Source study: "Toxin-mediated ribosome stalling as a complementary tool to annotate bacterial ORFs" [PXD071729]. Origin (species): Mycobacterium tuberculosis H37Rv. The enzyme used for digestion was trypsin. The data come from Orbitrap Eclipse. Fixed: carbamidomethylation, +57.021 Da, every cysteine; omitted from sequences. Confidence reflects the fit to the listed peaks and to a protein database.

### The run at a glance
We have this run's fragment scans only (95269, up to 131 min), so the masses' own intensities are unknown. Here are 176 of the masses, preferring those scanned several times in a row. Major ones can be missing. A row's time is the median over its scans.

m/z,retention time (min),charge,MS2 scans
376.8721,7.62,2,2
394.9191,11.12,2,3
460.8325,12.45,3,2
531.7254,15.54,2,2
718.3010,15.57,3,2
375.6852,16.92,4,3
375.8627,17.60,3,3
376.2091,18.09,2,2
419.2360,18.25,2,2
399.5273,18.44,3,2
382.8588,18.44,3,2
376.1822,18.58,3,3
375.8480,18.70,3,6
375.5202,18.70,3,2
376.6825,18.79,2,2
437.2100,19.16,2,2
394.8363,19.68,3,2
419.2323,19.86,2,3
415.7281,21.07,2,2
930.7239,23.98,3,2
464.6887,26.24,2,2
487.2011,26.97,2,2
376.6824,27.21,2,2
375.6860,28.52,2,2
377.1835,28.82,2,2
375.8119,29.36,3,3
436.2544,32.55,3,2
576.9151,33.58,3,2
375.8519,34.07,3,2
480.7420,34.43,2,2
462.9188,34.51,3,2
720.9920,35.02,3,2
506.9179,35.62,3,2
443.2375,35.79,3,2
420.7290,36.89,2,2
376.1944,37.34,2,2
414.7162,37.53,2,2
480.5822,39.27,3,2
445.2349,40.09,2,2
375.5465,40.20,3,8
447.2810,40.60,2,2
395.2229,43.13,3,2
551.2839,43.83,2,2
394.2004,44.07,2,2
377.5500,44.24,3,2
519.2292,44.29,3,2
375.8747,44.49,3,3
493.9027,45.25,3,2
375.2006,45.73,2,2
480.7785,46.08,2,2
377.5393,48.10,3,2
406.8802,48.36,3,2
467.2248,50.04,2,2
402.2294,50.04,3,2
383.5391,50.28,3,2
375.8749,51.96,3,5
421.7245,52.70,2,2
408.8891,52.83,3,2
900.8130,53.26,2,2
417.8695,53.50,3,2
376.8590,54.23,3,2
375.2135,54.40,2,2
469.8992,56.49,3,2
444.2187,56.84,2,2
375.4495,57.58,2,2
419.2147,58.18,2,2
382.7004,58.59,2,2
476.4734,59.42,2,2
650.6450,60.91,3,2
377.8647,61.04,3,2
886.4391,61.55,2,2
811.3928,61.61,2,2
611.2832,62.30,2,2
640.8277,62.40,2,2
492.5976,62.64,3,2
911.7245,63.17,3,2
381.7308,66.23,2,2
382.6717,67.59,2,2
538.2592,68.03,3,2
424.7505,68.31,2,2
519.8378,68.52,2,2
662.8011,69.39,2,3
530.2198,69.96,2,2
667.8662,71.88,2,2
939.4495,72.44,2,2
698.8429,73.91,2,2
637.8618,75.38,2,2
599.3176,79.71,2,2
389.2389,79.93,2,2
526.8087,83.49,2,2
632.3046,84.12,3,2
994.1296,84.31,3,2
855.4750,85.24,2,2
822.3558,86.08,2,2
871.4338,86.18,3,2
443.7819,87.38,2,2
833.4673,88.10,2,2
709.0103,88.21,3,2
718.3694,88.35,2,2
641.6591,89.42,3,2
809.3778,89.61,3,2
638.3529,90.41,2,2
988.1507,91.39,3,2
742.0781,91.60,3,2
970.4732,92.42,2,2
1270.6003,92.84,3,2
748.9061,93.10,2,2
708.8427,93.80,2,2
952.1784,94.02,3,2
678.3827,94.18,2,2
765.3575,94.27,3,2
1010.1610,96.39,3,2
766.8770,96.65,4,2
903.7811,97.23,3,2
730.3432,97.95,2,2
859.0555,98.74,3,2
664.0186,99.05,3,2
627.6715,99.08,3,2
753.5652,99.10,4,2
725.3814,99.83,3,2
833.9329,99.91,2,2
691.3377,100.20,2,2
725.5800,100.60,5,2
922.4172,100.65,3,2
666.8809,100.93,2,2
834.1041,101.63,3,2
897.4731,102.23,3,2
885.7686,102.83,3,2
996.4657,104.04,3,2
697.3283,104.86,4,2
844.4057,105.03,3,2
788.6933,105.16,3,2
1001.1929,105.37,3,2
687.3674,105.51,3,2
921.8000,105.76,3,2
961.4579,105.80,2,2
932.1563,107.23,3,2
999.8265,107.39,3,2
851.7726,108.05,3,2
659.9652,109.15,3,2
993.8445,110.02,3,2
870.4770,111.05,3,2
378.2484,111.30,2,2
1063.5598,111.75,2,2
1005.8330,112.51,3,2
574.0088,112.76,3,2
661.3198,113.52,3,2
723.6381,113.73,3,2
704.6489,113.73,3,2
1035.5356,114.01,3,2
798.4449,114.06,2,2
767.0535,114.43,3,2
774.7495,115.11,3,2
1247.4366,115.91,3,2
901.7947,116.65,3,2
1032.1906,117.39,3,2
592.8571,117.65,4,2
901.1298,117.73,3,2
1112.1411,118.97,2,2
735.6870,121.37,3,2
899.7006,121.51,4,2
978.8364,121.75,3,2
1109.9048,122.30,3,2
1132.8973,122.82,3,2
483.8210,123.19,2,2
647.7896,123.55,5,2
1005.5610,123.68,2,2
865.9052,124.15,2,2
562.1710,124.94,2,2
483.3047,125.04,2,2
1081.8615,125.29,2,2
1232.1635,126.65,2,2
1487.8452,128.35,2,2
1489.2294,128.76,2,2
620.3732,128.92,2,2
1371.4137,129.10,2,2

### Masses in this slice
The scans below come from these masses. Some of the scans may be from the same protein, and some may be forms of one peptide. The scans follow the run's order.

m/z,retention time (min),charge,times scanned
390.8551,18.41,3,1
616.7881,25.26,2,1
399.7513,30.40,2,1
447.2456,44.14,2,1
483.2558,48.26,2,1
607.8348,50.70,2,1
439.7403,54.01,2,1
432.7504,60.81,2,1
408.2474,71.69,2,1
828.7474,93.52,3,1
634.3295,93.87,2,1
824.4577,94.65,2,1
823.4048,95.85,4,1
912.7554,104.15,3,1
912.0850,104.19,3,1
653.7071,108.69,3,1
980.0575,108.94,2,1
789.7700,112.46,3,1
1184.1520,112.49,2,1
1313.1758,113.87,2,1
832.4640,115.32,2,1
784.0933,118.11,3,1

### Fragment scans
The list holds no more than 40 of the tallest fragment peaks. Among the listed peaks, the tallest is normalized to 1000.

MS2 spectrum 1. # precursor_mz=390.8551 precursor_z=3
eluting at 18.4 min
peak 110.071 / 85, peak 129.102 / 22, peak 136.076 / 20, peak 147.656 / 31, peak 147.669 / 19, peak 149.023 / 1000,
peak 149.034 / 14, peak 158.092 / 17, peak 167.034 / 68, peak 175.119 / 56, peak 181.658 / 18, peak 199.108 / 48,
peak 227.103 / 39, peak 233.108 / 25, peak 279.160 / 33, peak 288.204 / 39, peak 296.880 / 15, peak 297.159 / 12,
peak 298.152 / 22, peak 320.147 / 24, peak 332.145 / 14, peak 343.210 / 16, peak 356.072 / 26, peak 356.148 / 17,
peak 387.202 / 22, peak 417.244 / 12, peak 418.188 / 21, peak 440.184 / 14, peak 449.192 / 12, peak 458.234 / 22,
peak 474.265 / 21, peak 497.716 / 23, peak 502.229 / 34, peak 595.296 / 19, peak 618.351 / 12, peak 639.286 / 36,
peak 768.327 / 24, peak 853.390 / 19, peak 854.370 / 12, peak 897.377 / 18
Assignments: nothing assigned
Assignment: no confident match

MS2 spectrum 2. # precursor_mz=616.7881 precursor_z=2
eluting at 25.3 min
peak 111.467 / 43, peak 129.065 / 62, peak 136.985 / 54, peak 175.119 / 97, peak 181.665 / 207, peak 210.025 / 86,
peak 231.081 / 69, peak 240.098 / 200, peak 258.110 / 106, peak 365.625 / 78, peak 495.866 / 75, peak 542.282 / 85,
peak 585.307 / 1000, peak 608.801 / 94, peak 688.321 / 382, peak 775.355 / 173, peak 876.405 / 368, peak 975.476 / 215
Assignments: 175.119 [y1+ +R], 688.321 [y5+], 775.355 [y6+ +S], 876.405 [y7+ +T], 975.476 [y8+ +V], 258.110 [b2+ +EQ], 240.098 [b2-H2O+]
Assignment: EQVTSPQCQR
How sure: 0.99

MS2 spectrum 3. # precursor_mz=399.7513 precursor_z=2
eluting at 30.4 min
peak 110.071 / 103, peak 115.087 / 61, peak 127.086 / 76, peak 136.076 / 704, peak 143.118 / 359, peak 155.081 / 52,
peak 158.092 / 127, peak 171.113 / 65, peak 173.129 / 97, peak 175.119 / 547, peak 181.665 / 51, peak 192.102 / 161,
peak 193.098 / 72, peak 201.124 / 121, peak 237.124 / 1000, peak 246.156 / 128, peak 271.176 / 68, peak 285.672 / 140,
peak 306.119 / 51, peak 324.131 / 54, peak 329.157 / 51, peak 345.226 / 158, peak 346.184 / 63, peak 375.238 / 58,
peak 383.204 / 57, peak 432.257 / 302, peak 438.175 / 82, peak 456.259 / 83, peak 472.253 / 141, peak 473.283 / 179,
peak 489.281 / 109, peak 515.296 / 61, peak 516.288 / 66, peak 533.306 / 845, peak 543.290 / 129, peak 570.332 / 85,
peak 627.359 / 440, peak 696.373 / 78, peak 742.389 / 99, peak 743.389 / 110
Assignments: 175.119 [y1+ +R], 246.156 [y2+ +A], 345.226 [y3+ +V], 432.257 [y4+ +S], 158.092 [y1-NH3+]
Assignment: RIPSVAR
How sure: 0.65

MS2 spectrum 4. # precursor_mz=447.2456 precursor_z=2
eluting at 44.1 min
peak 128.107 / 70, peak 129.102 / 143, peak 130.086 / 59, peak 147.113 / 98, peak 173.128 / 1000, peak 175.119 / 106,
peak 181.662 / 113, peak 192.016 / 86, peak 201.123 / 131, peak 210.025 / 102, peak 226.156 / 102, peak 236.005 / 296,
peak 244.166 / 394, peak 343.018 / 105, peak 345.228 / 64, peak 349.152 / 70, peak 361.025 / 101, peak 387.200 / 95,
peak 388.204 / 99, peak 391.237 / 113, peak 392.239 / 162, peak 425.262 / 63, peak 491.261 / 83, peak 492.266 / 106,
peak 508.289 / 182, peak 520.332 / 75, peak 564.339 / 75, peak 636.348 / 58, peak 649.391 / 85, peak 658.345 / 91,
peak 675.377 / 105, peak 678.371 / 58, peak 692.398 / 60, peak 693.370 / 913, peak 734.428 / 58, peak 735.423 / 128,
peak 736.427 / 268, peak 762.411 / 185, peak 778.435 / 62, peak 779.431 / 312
Assignments: 175.119 [y1+ +R], 345.228 [y3+ +VA], 508.289 [y4+ +Y], 636.348 [y5+ +Q], 693.370 [y6+ +G], 201.123 [b2+ +SI], 491.261 [y4-NH3+], 173.128 [a2+], 349.152 [internal GQY]
Assignment: SIGQYVAR
How sure: 0.99

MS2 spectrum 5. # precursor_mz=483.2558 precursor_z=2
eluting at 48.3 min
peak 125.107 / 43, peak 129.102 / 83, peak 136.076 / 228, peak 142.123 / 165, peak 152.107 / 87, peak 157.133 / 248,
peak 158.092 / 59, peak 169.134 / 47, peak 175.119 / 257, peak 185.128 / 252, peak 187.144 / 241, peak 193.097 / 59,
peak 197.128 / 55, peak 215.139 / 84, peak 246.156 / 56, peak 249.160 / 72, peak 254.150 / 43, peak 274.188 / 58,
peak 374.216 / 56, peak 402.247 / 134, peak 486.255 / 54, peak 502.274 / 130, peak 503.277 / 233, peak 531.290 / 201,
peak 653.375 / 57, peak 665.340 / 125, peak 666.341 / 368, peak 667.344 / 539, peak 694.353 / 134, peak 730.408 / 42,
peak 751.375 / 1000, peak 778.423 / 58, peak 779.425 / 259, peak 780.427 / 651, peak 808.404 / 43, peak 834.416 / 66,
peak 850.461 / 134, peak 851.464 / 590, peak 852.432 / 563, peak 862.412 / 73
Assignments: 175.119 [y1+ +R], 402.247 [y3+ +NL], 531.290 [y4+ +E], 694.353 [y5+ +Y], 751.375 [y6+ +G], 215.139 [b2+ +LT], 158.092 [y1-NH3+], 834.416 [y7-H2O+], 197.128 [b2-H2O+], 254.150 [b3-H2O+], 187.144 [a2+], 136.076 [immonium Y]
Assignment: LTGYENLR
How sure: 0.99
Another precursor seems to contribute: IALYQQAR, 2+, precursor 481.77. Ions: 185.128 [b2+], 246.156 [y2+], 374.216 [y3+], 502.274 [y4+], 665.340 [y5+], 778.423 [y6+]

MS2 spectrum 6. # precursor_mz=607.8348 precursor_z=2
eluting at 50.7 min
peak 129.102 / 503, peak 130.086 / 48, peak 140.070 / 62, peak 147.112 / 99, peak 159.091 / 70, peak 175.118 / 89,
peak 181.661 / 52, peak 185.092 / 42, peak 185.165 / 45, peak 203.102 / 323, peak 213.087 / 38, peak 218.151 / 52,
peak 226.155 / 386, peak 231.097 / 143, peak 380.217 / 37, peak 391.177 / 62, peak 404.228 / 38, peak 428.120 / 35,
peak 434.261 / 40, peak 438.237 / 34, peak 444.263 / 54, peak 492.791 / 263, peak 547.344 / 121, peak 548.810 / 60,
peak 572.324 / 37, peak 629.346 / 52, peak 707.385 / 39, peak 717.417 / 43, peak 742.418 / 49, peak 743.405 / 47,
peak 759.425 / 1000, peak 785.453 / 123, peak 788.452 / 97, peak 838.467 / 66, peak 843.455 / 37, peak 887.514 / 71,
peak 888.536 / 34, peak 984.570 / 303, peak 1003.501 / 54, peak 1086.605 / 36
Assignments: 147.112 [y1+ +K], 434.261 [y4+ +SSL], 547.344 [y5+ +L], 759.425 [y7+ +PD], 380.217 [y7++], 887.514 [y8+ +K], 444.263 [y8++], 984.570 [y9+ +P], 492.791 [y9++], 231.097 [b2+ +TE], 129.102 [y1-H2O+], 130.086 [y1-NH3+], 213.087 [b2-H2O+], 438.237 [b4-H2O+], 203.102 [a2+], 226.155 [internal PK]
Assignment: TEPKPDLSSLK
How sure: 0.99

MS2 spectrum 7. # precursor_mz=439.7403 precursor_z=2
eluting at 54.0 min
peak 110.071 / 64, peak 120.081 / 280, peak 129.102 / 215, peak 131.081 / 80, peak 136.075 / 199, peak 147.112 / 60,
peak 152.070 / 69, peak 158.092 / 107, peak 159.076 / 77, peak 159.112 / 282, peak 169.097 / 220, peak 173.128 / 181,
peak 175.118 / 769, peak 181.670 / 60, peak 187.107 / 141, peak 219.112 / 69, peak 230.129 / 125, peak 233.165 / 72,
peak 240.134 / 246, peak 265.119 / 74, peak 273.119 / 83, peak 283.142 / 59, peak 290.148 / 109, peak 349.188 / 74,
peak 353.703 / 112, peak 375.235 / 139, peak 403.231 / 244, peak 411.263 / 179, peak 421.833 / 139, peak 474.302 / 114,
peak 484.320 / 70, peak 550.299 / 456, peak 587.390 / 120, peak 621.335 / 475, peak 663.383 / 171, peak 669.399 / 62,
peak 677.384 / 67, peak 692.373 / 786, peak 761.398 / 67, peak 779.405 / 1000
Assignments: 175.118 [y1+ +R], 290.148 [y2+ +D], 403.231 [y3+ +I], 550.299 [y4+ +F], 621.335 [y5+ +A], 692.373 [y6+ +A], 779.405 [y7+ +S], 187.107 [b2+ +VS], 158.092 [y1-NH3+], 273.119 [y2-NH3+], 761.398 [y7-H2O+], 169.097 [b2-H2O+], 240.134 [b3-H2O+], 159.112 [a2+], 131.081 [internal SA-CO], 159.076 [internal SA], 219.112 [internal AF], 120.081 [immonium F]
Assignment: VSAAFIDR
How sure: 0.99

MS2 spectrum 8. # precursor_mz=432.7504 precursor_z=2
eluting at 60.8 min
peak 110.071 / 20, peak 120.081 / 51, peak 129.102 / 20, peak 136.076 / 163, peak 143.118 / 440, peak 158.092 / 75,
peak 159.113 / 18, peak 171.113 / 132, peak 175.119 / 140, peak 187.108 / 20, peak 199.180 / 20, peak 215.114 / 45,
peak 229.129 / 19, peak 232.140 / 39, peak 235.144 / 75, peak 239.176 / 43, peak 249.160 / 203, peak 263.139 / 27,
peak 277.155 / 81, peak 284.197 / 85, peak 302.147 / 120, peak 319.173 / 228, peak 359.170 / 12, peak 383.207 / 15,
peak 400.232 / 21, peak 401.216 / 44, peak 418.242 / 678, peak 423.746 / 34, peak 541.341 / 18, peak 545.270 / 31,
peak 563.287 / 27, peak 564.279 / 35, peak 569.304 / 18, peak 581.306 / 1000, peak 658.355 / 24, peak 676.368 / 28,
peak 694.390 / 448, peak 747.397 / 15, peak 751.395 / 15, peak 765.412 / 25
Assignments: 175.119 [y1+ +R], 232.140 [y2+ +G], 319.173 [y3+ +S], 418.242 [y4+ +V], 581.306 [y5+ +Y], 694.390 [y6+ +L], 171.113 [b2+ +GL], 284.197 [b3+ +L], 158.092 [y1-NH3+], 215.114 [y2-NH3+], 302.147 [y3-NH3+], 400.232 [y4-H2O+], 401.216 [y4-NH3+], 564.279 [y5-NH3+], 143.118 [a2+], 423.746 [parent-H2O++], 159.113 [internal VS-CO], 187.108 [internal VS], 235.144 [internal YV-CO], 249.160 [internal LY-CO], 263.139 [internal YV], 277.155 [internal LY], 136.076 [immonium Y]
Assignment: GLLYVSGR
How sure: 0.99

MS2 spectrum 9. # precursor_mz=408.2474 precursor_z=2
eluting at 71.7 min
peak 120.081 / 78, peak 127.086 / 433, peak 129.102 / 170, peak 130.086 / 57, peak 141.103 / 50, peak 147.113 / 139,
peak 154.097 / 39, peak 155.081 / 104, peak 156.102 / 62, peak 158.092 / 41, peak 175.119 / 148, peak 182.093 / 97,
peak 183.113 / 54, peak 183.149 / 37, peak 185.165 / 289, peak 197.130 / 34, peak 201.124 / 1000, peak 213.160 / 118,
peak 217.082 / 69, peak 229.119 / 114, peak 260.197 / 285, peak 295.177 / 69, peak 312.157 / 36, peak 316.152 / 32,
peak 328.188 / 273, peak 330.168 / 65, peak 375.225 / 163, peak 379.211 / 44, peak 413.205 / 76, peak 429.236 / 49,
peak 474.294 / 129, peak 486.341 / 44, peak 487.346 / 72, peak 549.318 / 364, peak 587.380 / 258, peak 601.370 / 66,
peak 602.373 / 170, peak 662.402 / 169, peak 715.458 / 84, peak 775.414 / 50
Assignments: 147.113 [y1+ +K], 260.197 [y2+ +L], 375.225 [y3+ +D], 474.294 [y4+ +V], 587.380 [y5+ +I], 229.119 [b2+ +DI], 129.102 [y1-H2O+], 130.086 [y1-NH3+], 201.124 [a2+], 328.188 [internal IVD]
Assignment: DIIVDLK
How sure: 0.99

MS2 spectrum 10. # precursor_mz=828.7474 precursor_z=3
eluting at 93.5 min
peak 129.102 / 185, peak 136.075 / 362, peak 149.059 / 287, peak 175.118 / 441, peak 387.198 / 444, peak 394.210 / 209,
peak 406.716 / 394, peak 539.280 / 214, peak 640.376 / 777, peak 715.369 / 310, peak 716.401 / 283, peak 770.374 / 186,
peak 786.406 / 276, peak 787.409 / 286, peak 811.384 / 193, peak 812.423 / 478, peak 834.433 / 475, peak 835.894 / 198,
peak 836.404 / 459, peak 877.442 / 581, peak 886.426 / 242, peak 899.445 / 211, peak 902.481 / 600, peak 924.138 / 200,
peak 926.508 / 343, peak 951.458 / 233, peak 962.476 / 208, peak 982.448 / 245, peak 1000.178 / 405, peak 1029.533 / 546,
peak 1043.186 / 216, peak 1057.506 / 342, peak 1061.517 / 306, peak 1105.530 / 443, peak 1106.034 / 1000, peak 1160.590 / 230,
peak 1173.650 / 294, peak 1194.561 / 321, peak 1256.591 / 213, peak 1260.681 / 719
Assignments: 715.369 [y7+], 786.406 [y8+ +A], 1029.533 [y10+ +SR], 787.409 [y16++], 129.102 [y1-H2O+]
Assignment: SNDQPARAAASGSIESRAVM(+15.99)PAGPK
How sure: 0.35

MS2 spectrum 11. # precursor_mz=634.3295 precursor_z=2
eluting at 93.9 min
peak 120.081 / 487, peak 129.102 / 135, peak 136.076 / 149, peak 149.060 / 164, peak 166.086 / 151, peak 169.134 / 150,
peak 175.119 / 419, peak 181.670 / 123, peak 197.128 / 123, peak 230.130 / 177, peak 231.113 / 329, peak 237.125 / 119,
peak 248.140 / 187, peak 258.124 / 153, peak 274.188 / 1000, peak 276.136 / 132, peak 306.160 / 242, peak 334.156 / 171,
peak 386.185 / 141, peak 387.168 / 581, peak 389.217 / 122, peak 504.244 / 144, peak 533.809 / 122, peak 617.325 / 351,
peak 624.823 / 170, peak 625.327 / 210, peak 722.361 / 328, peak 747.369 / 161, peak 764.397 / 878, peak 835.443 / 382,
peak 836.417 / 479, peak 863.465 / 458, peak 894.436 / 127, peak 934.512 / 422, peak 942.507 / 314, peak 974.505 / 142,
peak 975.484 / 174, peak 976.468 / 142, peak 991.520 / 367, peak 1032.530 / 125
Assignments: 175.119 [y1+ +R], 274.188 [y2+ +V], 389.217 [y3+ +D], 504.244 [y4+ +D], 617.325 [y5+ +L], 764.397 [y6+ +F], 863.465 [y7+ +V], 991.520 [y8+ +Q], 276.136 [b2+ +QF], 747.369 [y6-NH3+], 974.505 [y8-NH3+], 258.124 [b2-H2O+], 386.185 [b3-H2O+], 387.168 [b3-NH3+], 248.140 [a2+], 624.823 [parent-H2O++], 120.081 [immonium F], 625.327 [parent-H2O++ M+1]
Assignment: QFQVFLDDVR with an M+1 precursor
How sure: 0.90
Close rivals: WFVIANYGAAR (confidence 0.05)

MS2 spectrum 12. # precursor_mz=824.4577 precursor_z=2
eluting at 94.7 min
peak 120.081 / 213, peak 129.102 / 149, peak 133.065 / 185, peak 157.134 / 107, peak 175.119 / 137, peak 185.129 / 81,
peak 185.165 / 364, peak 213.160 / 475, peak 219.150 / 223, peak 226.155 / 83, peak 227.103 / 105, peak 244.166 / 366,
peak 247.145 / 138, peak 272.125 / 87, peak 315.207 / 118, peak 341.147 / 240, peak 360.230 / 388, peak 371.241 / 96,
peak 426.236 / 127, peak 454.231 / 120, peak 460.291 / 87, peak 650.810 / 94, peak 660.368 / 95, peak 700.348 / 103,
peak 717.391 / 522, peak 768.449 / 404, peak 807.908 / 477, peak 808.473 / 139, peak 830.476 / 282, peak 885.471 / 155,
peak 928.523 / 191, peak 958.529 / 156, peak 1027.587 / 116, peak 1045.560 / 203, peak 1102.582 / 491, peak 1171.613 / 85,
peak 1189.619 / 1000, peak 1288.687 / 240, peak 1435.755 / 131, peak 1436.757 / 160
Assignments: 175.119 [y1+ +R], 460.291 [y4+ +LAT], 660.368 [y6+ +AE], 717.391 [y7+ +G], 830.476 [y8+ +L], 958.529 [y9+ +Q], 1045.560 [y10+ +S], 1102.582 [y11+ +G], 1189.619 [y12+ +S], 1288.687 [y13+ +V], 1435.755 [y14+ +F], 213.160 [b2+ +IV], 360.230 [b3+ +F], 185.165 [a2+], 157.134 [internal LA-CO], 185.129 [internal LA], 219.150 [internal VF-CO], 247.145 [internal VF], 120.081 [immonium F], 1436.757 [y14+ M+1]
Assignment: IVFVSGSQLGAELATR
How sure: 0.99

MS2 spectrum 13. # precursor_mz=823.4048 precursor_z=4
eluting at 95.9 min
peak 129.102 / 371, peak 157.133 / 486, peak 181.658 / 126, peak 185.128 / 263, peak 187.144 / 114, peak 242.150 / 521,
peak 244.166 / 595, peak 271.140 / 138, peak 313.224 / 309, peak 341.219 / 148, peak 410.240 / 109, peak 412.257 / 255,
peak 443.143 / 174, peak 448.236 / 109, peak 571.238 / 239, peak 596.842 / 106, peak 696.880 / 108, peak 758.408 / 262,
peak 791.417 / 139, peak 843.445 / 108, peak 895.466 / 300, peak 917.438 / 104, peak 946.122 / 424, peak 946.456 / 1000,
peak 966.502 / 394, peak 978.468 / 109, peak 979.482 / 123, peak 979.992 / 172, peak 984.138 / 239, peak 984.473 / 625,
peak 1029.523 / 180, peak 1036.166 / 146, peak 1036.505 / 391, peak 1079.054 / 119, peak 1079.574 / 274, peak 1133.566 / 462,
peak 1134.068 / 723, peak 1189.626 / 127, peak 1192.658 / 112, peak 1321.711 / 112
Assignments: 244.166 [y2+ +PK], 412.257 [y4+ +PA], 758.408 [y8+], 895.466 [y9+ +H], 448.236 [y9++], 966.502 [y10+ +A], 596.842 [y12++ +LI], 1321.711 [y13+ +E], 696.880 [y14++ +A], 1133.566 [y23++], 946.122 [y28+++], 984.138 [y29+++ +N], 1036.166 [y31+++ +GV], 185.128 [b2+ +AL], 242.150 [b3+ +G], 341.219 [b4+ +V], 129.102 [y1-H2O+], 157.133 [a2+], 313.224 [a4+], 271.140 [internal GVN], 443.143 [internal PDDD], 571.238 [internal PDDDK], 946.456 [y28+++ M+1], 984.473 [y29+++ M+1], 1036.505 [y31+++ M+1], 1134.068 [y23++ M+1]
Assignment: ALGVNPDDDKPSGSSDETLAELIAHSSTAPAPK
How sure: 0.90

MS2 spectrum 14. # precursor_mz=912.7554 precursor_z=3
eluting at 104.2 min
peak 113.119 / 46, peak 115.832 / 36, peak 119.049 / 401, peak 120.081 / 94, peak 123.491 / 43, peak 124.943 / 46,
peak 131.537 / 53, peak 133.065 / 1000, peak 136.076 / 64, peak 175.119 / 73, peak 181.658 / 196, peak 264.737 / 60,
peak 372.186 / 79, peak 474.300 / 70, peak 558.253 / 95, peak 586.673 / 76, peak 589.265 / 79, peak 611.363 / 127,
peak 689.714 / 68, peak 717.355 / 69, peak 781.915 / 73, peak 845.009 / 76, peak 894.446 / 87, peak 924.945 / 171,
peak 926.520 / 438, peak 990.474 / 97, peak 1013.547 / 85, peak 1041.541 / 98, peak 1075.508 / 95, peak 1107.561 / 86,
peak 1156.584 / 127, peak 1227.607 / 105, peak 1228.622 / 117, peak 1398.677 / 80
Assignments: 175.119 [y1+ +R], 474.300 [y4+ +SVL], 611.363 [y5+ +H], 926.520 [y8+ +PAF], 1041.541 [y9+ +D], 1156.584 [y10+ +D], 1227.607 [y11+ +A], 120.081 [immonium F]
Assignment: GDGGGLETAEFGMDGLADDPAFHSVLR with an M+2 precursor
How sure: 0.90

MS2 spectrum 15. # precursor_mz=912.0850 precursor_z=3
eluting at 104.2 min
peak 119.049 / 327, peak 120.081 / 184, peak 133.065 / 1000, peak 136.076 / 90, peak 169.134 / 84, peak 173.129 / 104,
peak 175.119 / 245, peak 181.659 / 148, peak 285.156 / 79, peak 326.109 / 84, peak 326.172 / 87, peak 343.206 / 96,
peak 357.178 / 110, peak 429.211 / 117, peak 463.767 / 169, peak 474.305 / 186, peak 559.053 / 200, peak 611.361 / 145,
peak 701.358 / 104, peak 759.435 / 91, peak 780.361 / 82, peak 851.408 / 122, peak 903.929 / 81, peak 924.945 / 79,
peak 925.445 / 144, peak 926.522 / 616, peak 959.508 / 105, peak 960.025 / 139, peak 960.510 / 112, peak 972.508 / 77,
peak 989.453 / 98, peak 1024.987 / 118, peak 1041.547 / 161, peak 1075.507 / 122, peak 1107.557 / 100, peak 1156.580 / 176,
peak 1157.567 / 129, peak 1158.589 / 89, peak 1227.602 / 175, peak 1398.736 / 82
Assignments: 175.119 [y1+ +R], 474.305 [y4+ +SVL], 611.361 [y5+ +H], 926.522 [y8+ +PAF], 463.767 [y8++], 1041.547 [y9+ +D], 1156.580 [y10+ +D], 1227.602 [y11+ +A], 326.109 [b5-H2O+], 285.156 [internal GGGL], 357.178 [internal GGLE], 120.081 [immonium F]
Assignment: GDGGGLETAEFGMDGLADDPAFHSVLR
How sure: 0.90

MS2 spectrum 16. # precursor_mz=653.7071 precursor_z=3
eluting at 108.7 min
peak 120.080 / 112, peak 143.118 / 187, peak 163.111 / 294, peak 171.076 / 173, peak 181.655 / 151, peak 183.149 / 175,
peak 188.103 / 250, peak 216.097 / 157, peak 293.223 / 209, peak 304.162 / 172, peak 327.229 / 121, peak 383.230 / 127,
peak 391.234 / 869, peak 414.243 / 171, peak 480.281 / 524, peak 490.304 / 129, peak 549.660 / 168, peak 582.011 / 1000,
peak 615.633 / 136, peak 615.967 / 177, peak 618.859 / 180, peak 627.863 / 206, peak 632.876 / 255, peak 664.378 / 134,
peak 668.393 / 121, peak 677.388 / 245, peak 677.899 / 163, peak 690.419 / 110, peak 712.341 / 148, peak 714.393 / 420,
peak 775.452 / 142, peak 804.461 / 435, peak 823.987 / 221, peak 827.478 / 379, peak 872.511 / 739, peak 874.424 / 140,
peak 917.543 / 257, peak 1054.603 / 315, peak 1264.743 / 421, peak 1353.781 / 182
Assignments: 391.234 [y3+ +PFK], 490.304 [y4+ +V], 714.393 [y6+ +SH], 827.478 [y7+ +L], 414.243 [y7++], 1054.603 [y10+ +GGI], 1264.743 [y12+ +PI], 632.876 [y12++], 668.393 [y13++ +A], 775.452 [y15++ +TL], 823.987 [y16++ +P], 549.660 [y16+++], 872.511 [y17++ +P], 582.011 [y17+++], 216.097 [b2+ +NT], 188.103 [a2+], 383.230 [internal PTLA], 480.281 [internal PPTLA], 120.080 [immonium F]
Assignment: NTPPTLAPIGGILSHVPFK
How sure: 0.99

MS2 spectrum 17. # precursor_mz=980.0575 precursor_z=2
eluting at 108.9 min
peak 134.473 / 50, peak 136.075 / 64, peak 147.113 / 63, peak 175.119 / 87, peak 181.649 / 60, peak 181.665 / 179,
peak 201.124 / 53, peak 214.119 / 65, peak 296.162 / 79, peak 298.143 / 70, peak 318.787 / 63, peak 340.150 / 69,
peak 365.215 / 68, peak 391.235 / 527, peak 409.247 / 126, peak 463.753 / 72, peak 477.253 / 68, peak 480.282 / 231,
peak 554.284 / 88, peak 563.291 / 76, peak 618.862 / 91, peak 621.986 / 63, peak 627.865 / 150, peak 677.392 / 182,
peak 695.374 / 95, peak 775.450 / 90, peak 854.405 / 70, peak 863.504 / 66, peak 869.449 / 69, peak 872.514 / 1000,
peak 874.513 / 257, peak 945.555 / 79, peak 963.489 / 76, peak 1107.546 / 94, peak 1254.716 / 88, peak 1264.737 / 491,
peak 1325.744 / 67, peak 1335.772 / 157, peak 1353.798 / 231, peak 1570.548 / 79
The same neutral mass as scan 16, in a different charge state and at about the same time. The peaks in common include scan 16's y3+, y12+, y15++ and y17++.
Assignments: 147.113 [y1+ +K], 391.235 [y3+ +PF], 1264.737 [y12+], 1335.772 [y13+ +A], 775.450 [y15++ +TL], 872.514 [y17++ +PP], 695.374 [b7+], 863.504 [y17-H2O++], 201.124 [internal LS], 296.162 [internal TPP], 409.247 [internal PPTL], 480.282 [internal PPTLA]
Assignment: NTPPTLAPIGGILSHVPFK
How sure: 0.90

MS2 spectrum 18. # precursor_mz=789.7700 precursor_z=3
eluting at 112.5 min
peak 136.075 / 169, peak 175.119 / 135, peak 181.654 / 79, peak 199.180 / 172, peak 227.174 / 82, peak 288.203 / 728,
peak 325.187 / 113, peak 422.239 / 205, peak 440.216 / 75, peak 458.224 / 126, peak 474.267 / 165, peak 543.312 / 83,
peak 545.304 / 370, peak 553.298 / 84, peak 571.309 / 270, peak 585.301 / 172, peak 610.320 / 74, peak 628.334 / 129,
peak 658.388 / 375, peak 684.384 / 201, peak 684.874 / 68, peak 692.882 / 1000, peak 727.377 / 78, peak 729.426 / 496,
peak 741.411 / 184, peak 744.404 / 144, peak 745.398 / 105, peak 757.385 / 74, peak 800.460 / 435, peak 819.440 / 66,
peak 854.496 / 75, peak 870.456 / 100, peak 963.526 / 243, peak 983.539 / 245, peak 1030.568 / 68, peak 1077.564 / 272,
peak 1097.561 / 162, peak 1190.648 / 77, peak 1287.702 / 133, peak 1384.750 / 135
Assignments: 175.119 [y1+ +R], 288.203 [y2+ +I], 474.267 [y4+ +AD], 545.304 [y5+ +A], 658.388 [y6+ +L], 729.426 [y7+ +A], 800.460 [y8+ +A], 963.526 [y9+ +Y], 1077.564 [y10+ +N], 1190.648 [y11+ +L], 1287.702 [y12+ +P], 1384.750 [y13+ +P], 692.882 [y13++], 227.174 [b2+ +II], 571.309 [b6+], 684.384 [b7+ +I], 741.411 [b8+ +G], 854.496 [b9+ +L], 983.539 [b10+ +E], 553.298 [b6-H2O+], 199.180 [a2+], 543.312 [a6+], 325.187 [internal PLN], 422.239 [internal PPLN], 585.301 [internal PPLNY], 136.075 [immonium Y]
Assignment: IIESGAIGLEPPLNYAALAADIR
How sure: 0.99

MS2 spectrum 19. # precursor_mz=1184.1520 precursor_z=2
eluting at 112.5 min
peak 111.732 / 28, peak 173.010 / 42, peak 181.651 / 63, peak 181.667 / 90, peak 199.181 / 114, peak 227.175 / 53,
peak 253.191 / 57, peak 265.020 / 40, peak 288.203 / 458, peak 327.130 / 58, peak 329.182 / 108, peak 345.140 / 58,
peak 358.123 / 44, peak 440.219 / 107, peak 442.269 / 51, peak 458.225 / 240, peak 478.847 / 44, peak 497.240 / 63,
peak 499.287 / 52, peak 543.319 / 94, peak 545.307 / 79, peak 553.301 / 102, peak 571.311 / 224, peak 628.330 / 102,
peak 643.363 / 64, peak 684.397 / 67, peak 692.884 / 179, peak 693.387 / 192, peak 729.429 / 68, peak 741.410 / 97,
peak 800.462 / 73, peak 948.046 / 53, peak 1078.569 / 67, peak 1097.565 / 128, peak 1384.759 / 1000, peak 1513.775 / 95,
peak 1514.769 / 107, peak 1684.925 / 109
Same neutral mass as scan 18, at another charge and at about the same time. Recurring here: scan 18's b7+, b8+, y2+, y5+, y7+, y8+, y13+ and y13++.
Assignments: 288.203 [y2+ +IR], 545.307 [y5+ +AAD], 729.429 [y7+ +AL], 800.462 [y8+ +A], 1384.759 [y13+], 692.884 [y13++], 1513.775 [y14+ +E], 227.175 [b2+ +II], 571.311 [b6+], 684.397 [b7+ +I], 741.410 [b8+ +G], 553.301 [b6-H2O+], 199.181 [a2+], 329.182 [internal SGAI], 345.140 [internal ESGA], 693.387 [y13++ M+1], 1514.769 [y14+ M+1]
Assignment: IIESGAIGLEPPLNYAALAADIR
How sure: 0.90

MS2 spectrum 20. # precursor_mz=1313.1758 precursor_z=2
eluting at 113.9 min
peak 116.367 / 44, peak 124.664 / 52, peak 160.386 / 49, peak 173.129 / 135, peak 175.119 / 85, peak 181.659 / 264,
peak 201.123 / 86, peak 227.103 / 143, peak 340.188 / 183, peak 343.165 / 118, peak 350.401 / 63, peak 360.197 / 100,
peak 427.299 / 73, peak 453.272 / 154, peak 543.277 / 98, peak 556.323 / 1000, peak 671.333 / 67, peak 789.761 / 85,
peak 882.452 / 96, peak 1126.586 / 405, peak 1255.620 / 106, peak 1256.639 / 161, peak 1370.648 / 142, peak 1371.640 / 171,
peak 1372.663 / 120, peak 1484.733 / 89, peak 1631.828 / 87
Assignments: 175.119 [y1+ +R], 360.197 [y3+ +NA], 556.323 [y5+ +PV], 1126.586 [y11+], 1255.620 [y12+ +E], 1370.648 [y13+ +D], 201.123 [b2+ +SL], 543.277 [b5+ +IND], 882.452 [b8+ +PEL], 173.129 [a2+], 227.103 [internal PE], 340.188 [internal PEL], 453.272 [internal PELL]
Assignment: SLINDPELLFLDEPTSGLDPVNAR
How sure: 0.90

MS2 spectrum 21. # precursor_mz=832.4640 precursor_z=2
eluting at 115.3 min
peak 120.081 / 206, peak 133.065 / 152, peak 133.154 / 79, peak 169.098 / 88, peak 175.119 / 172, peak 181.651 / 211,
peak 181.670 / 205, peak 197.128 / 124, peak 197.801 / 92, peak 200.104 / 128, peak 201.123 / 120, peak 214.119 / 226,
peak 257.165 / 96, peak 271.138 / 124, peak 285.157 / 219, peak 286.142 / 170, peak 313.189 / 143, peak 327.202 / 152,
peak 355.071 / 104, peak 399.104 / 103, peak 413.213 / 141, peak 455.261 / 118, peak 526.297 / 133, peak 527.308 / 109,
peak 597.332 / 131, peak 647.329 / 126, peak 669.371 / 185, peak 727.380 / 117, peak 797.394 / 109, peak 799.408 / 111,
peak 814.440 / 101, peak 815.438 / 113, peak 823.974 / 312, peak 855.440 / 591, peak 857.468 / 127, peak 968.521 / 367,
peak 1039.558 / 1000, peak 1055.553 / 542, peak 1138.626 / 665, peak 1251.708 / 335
Assignments: 175.119 [y1+ +R], 669.371 [y5+], 855.440 [y7+ +GE], 968.521 [y8+ +L], 1039.558 [y9+ +A], 1138.626 [y10+ +V], 1251.708 [y11+ +L], 214.119 [b3+ +AAA], 285.157 [b4+ +A], 413.213 [b5+ +Q], 526.297 [b6+ +L], 200.104 [internal AQ], 271.138 [internal AAQ], 313.189 [internal AQL], 120.081 [immonium F]
Assignment: AAAAQLVALGELFAYR
How sure: 0.99

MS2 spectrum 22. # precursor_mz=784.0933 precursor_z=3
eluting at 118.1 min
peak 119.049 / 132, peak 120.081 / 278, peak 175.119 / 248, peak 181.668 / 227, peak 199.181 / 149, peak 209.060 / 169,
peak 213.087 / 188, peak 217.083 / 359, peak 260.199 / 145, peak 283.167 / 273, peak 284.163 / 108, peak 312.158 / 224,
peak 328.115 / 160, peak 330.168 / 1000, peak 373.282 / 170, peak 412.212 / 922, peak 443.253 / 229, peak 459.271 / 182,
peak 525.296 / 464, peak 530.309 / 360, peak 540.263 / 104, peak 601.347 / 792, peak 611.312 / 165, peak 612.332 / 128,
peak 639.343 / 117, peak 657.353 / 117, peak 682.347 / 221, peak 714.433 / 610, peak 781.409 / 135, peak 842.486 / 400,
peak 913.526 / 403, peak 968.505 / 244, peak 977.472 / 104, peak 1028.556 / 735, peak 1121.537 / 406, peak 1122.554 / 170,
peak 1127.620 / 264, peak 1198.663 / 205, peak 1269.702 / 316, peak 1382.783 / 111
Assignments: 175.119 [y1+ +R], 459.271 [y4+ +NVA], 530.309 [y5+ +A], 601.347 [y6+ +A], 714.433 [y7+ +L], 842.486 [y8+ +Q], 913.526 [y9+ +A], 1028.556 [y10+ +D], 1127.620 [y11+ +V], 1198.663 [y12+ +A], 1269.702 [y13+ +A], 1382.783 [y14+ +L], 217.083 [b2+ +TD], 330.168 [b3+ +L], 443.253 [b4+ +I], 657.353 [b6+ +VD], 968.505 [b9+ +PDV], 312.158 [b3-H2O+], 639.343 [b6-H2O+], 213.087 [internal DP], 328.115 [internal DPD]
Assignment: TDLIVDPDVLAAVDAQLAANVAR
How sure: 0.99

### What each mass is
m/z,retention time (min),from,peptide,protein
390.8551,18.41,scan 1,not assigned,-
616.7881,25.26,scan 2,EQVTSPQCQR,embB
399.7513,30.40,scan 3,RIPSVAR (uncertain),"embB, if the peptide is right"
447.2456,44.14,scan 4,SIGQYVAR,fadD2
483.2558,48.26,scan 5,LTGYENLR,Rv2688c (or a close relative)
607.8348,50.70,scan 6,TEPKPDLSSLK,fadD2
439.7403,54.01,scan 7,VSAAFIDR,Conserved 13E12 repeat family protein (O33360)
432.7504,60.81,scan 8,GLLYVSGR,fadD2
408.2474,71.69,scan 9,DIIVDLK,Rv2688c (or a close relative)
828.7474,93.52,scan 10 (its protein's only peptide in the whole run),SNDQPARAAASGSIESRAVM(+15.99)PAGPK (only a guess),"Uncharacterized protein (A0A655AR68), if the peptide is right (rests on one peptide)"
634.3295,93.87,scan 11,QFQVFLDDVR with an M+1 precursor,fadE12
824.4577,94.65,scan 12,IVFVSGSQLGAELATR,fadD2
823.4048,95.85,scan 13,ALGVNPDDDKPSGSSDETLAELIAHSSTAPAPK,fadD2
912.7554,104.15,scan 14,GDGGGLETAEFGMDGLADDPAFHSVLR with an M+2 precursor,Rv2688c (or a close relative)
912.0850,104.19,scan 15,GDGGGLETAEFGMDGLADDPAFHSVLR,Rv2688c (or a close relative)
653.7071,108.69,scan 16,NTPPTLAPIGGILSHVPFK,fadD2
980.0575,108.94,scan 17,NTPPTLAPIGGILSHVPFK,fadD2
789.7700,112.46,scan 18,IIESGAIGLEPPLNYAALAADIR,fadD2
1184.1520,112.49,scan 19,IIESGAIGLEPPLNYAALAADIR,fadD2
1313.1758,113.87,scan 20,SLINDPELLFLDEPTSGLDPVNAR,Rv2688c (or a close relative)
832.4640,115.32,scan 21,AAAAQLVALGELFAYR,Conserved 13E12 repeat family protein (O33360)
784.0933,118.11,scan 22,TDLIVDPDVLAAVDAQLAANVAR,Conserved 13E12 repeat family protein (O33360)

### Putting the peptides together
- Scans 4, 6, 8, 12, 13, 16, 17, 18 and 19: 7 peptides of Long-chain-fatty-acid--CoA ligase FadD13 (fadD2, P95227). These scans cover residues 18-25, 36-58, 184-216, 240-258, 328-354 and 453-460 of its 560 residues.
- Scans 5, 9, 14, 15 and 20: 4 peptides of Fluoroquinolones export ATP-binding protein Rv2688c (Rv2688c, P9WQL7). These scans cover residues 107-114, 160-183, 187-193 and 248-274 of its 301 residues. Each could also come from a close relative.
- Scans 7, 21 and 22: 3 peptides of Conserved 13E12 repeat family protein (Rv0515, O33360). These scans cover residues 24-31, 42-57 and 128-150 of its 503 residues.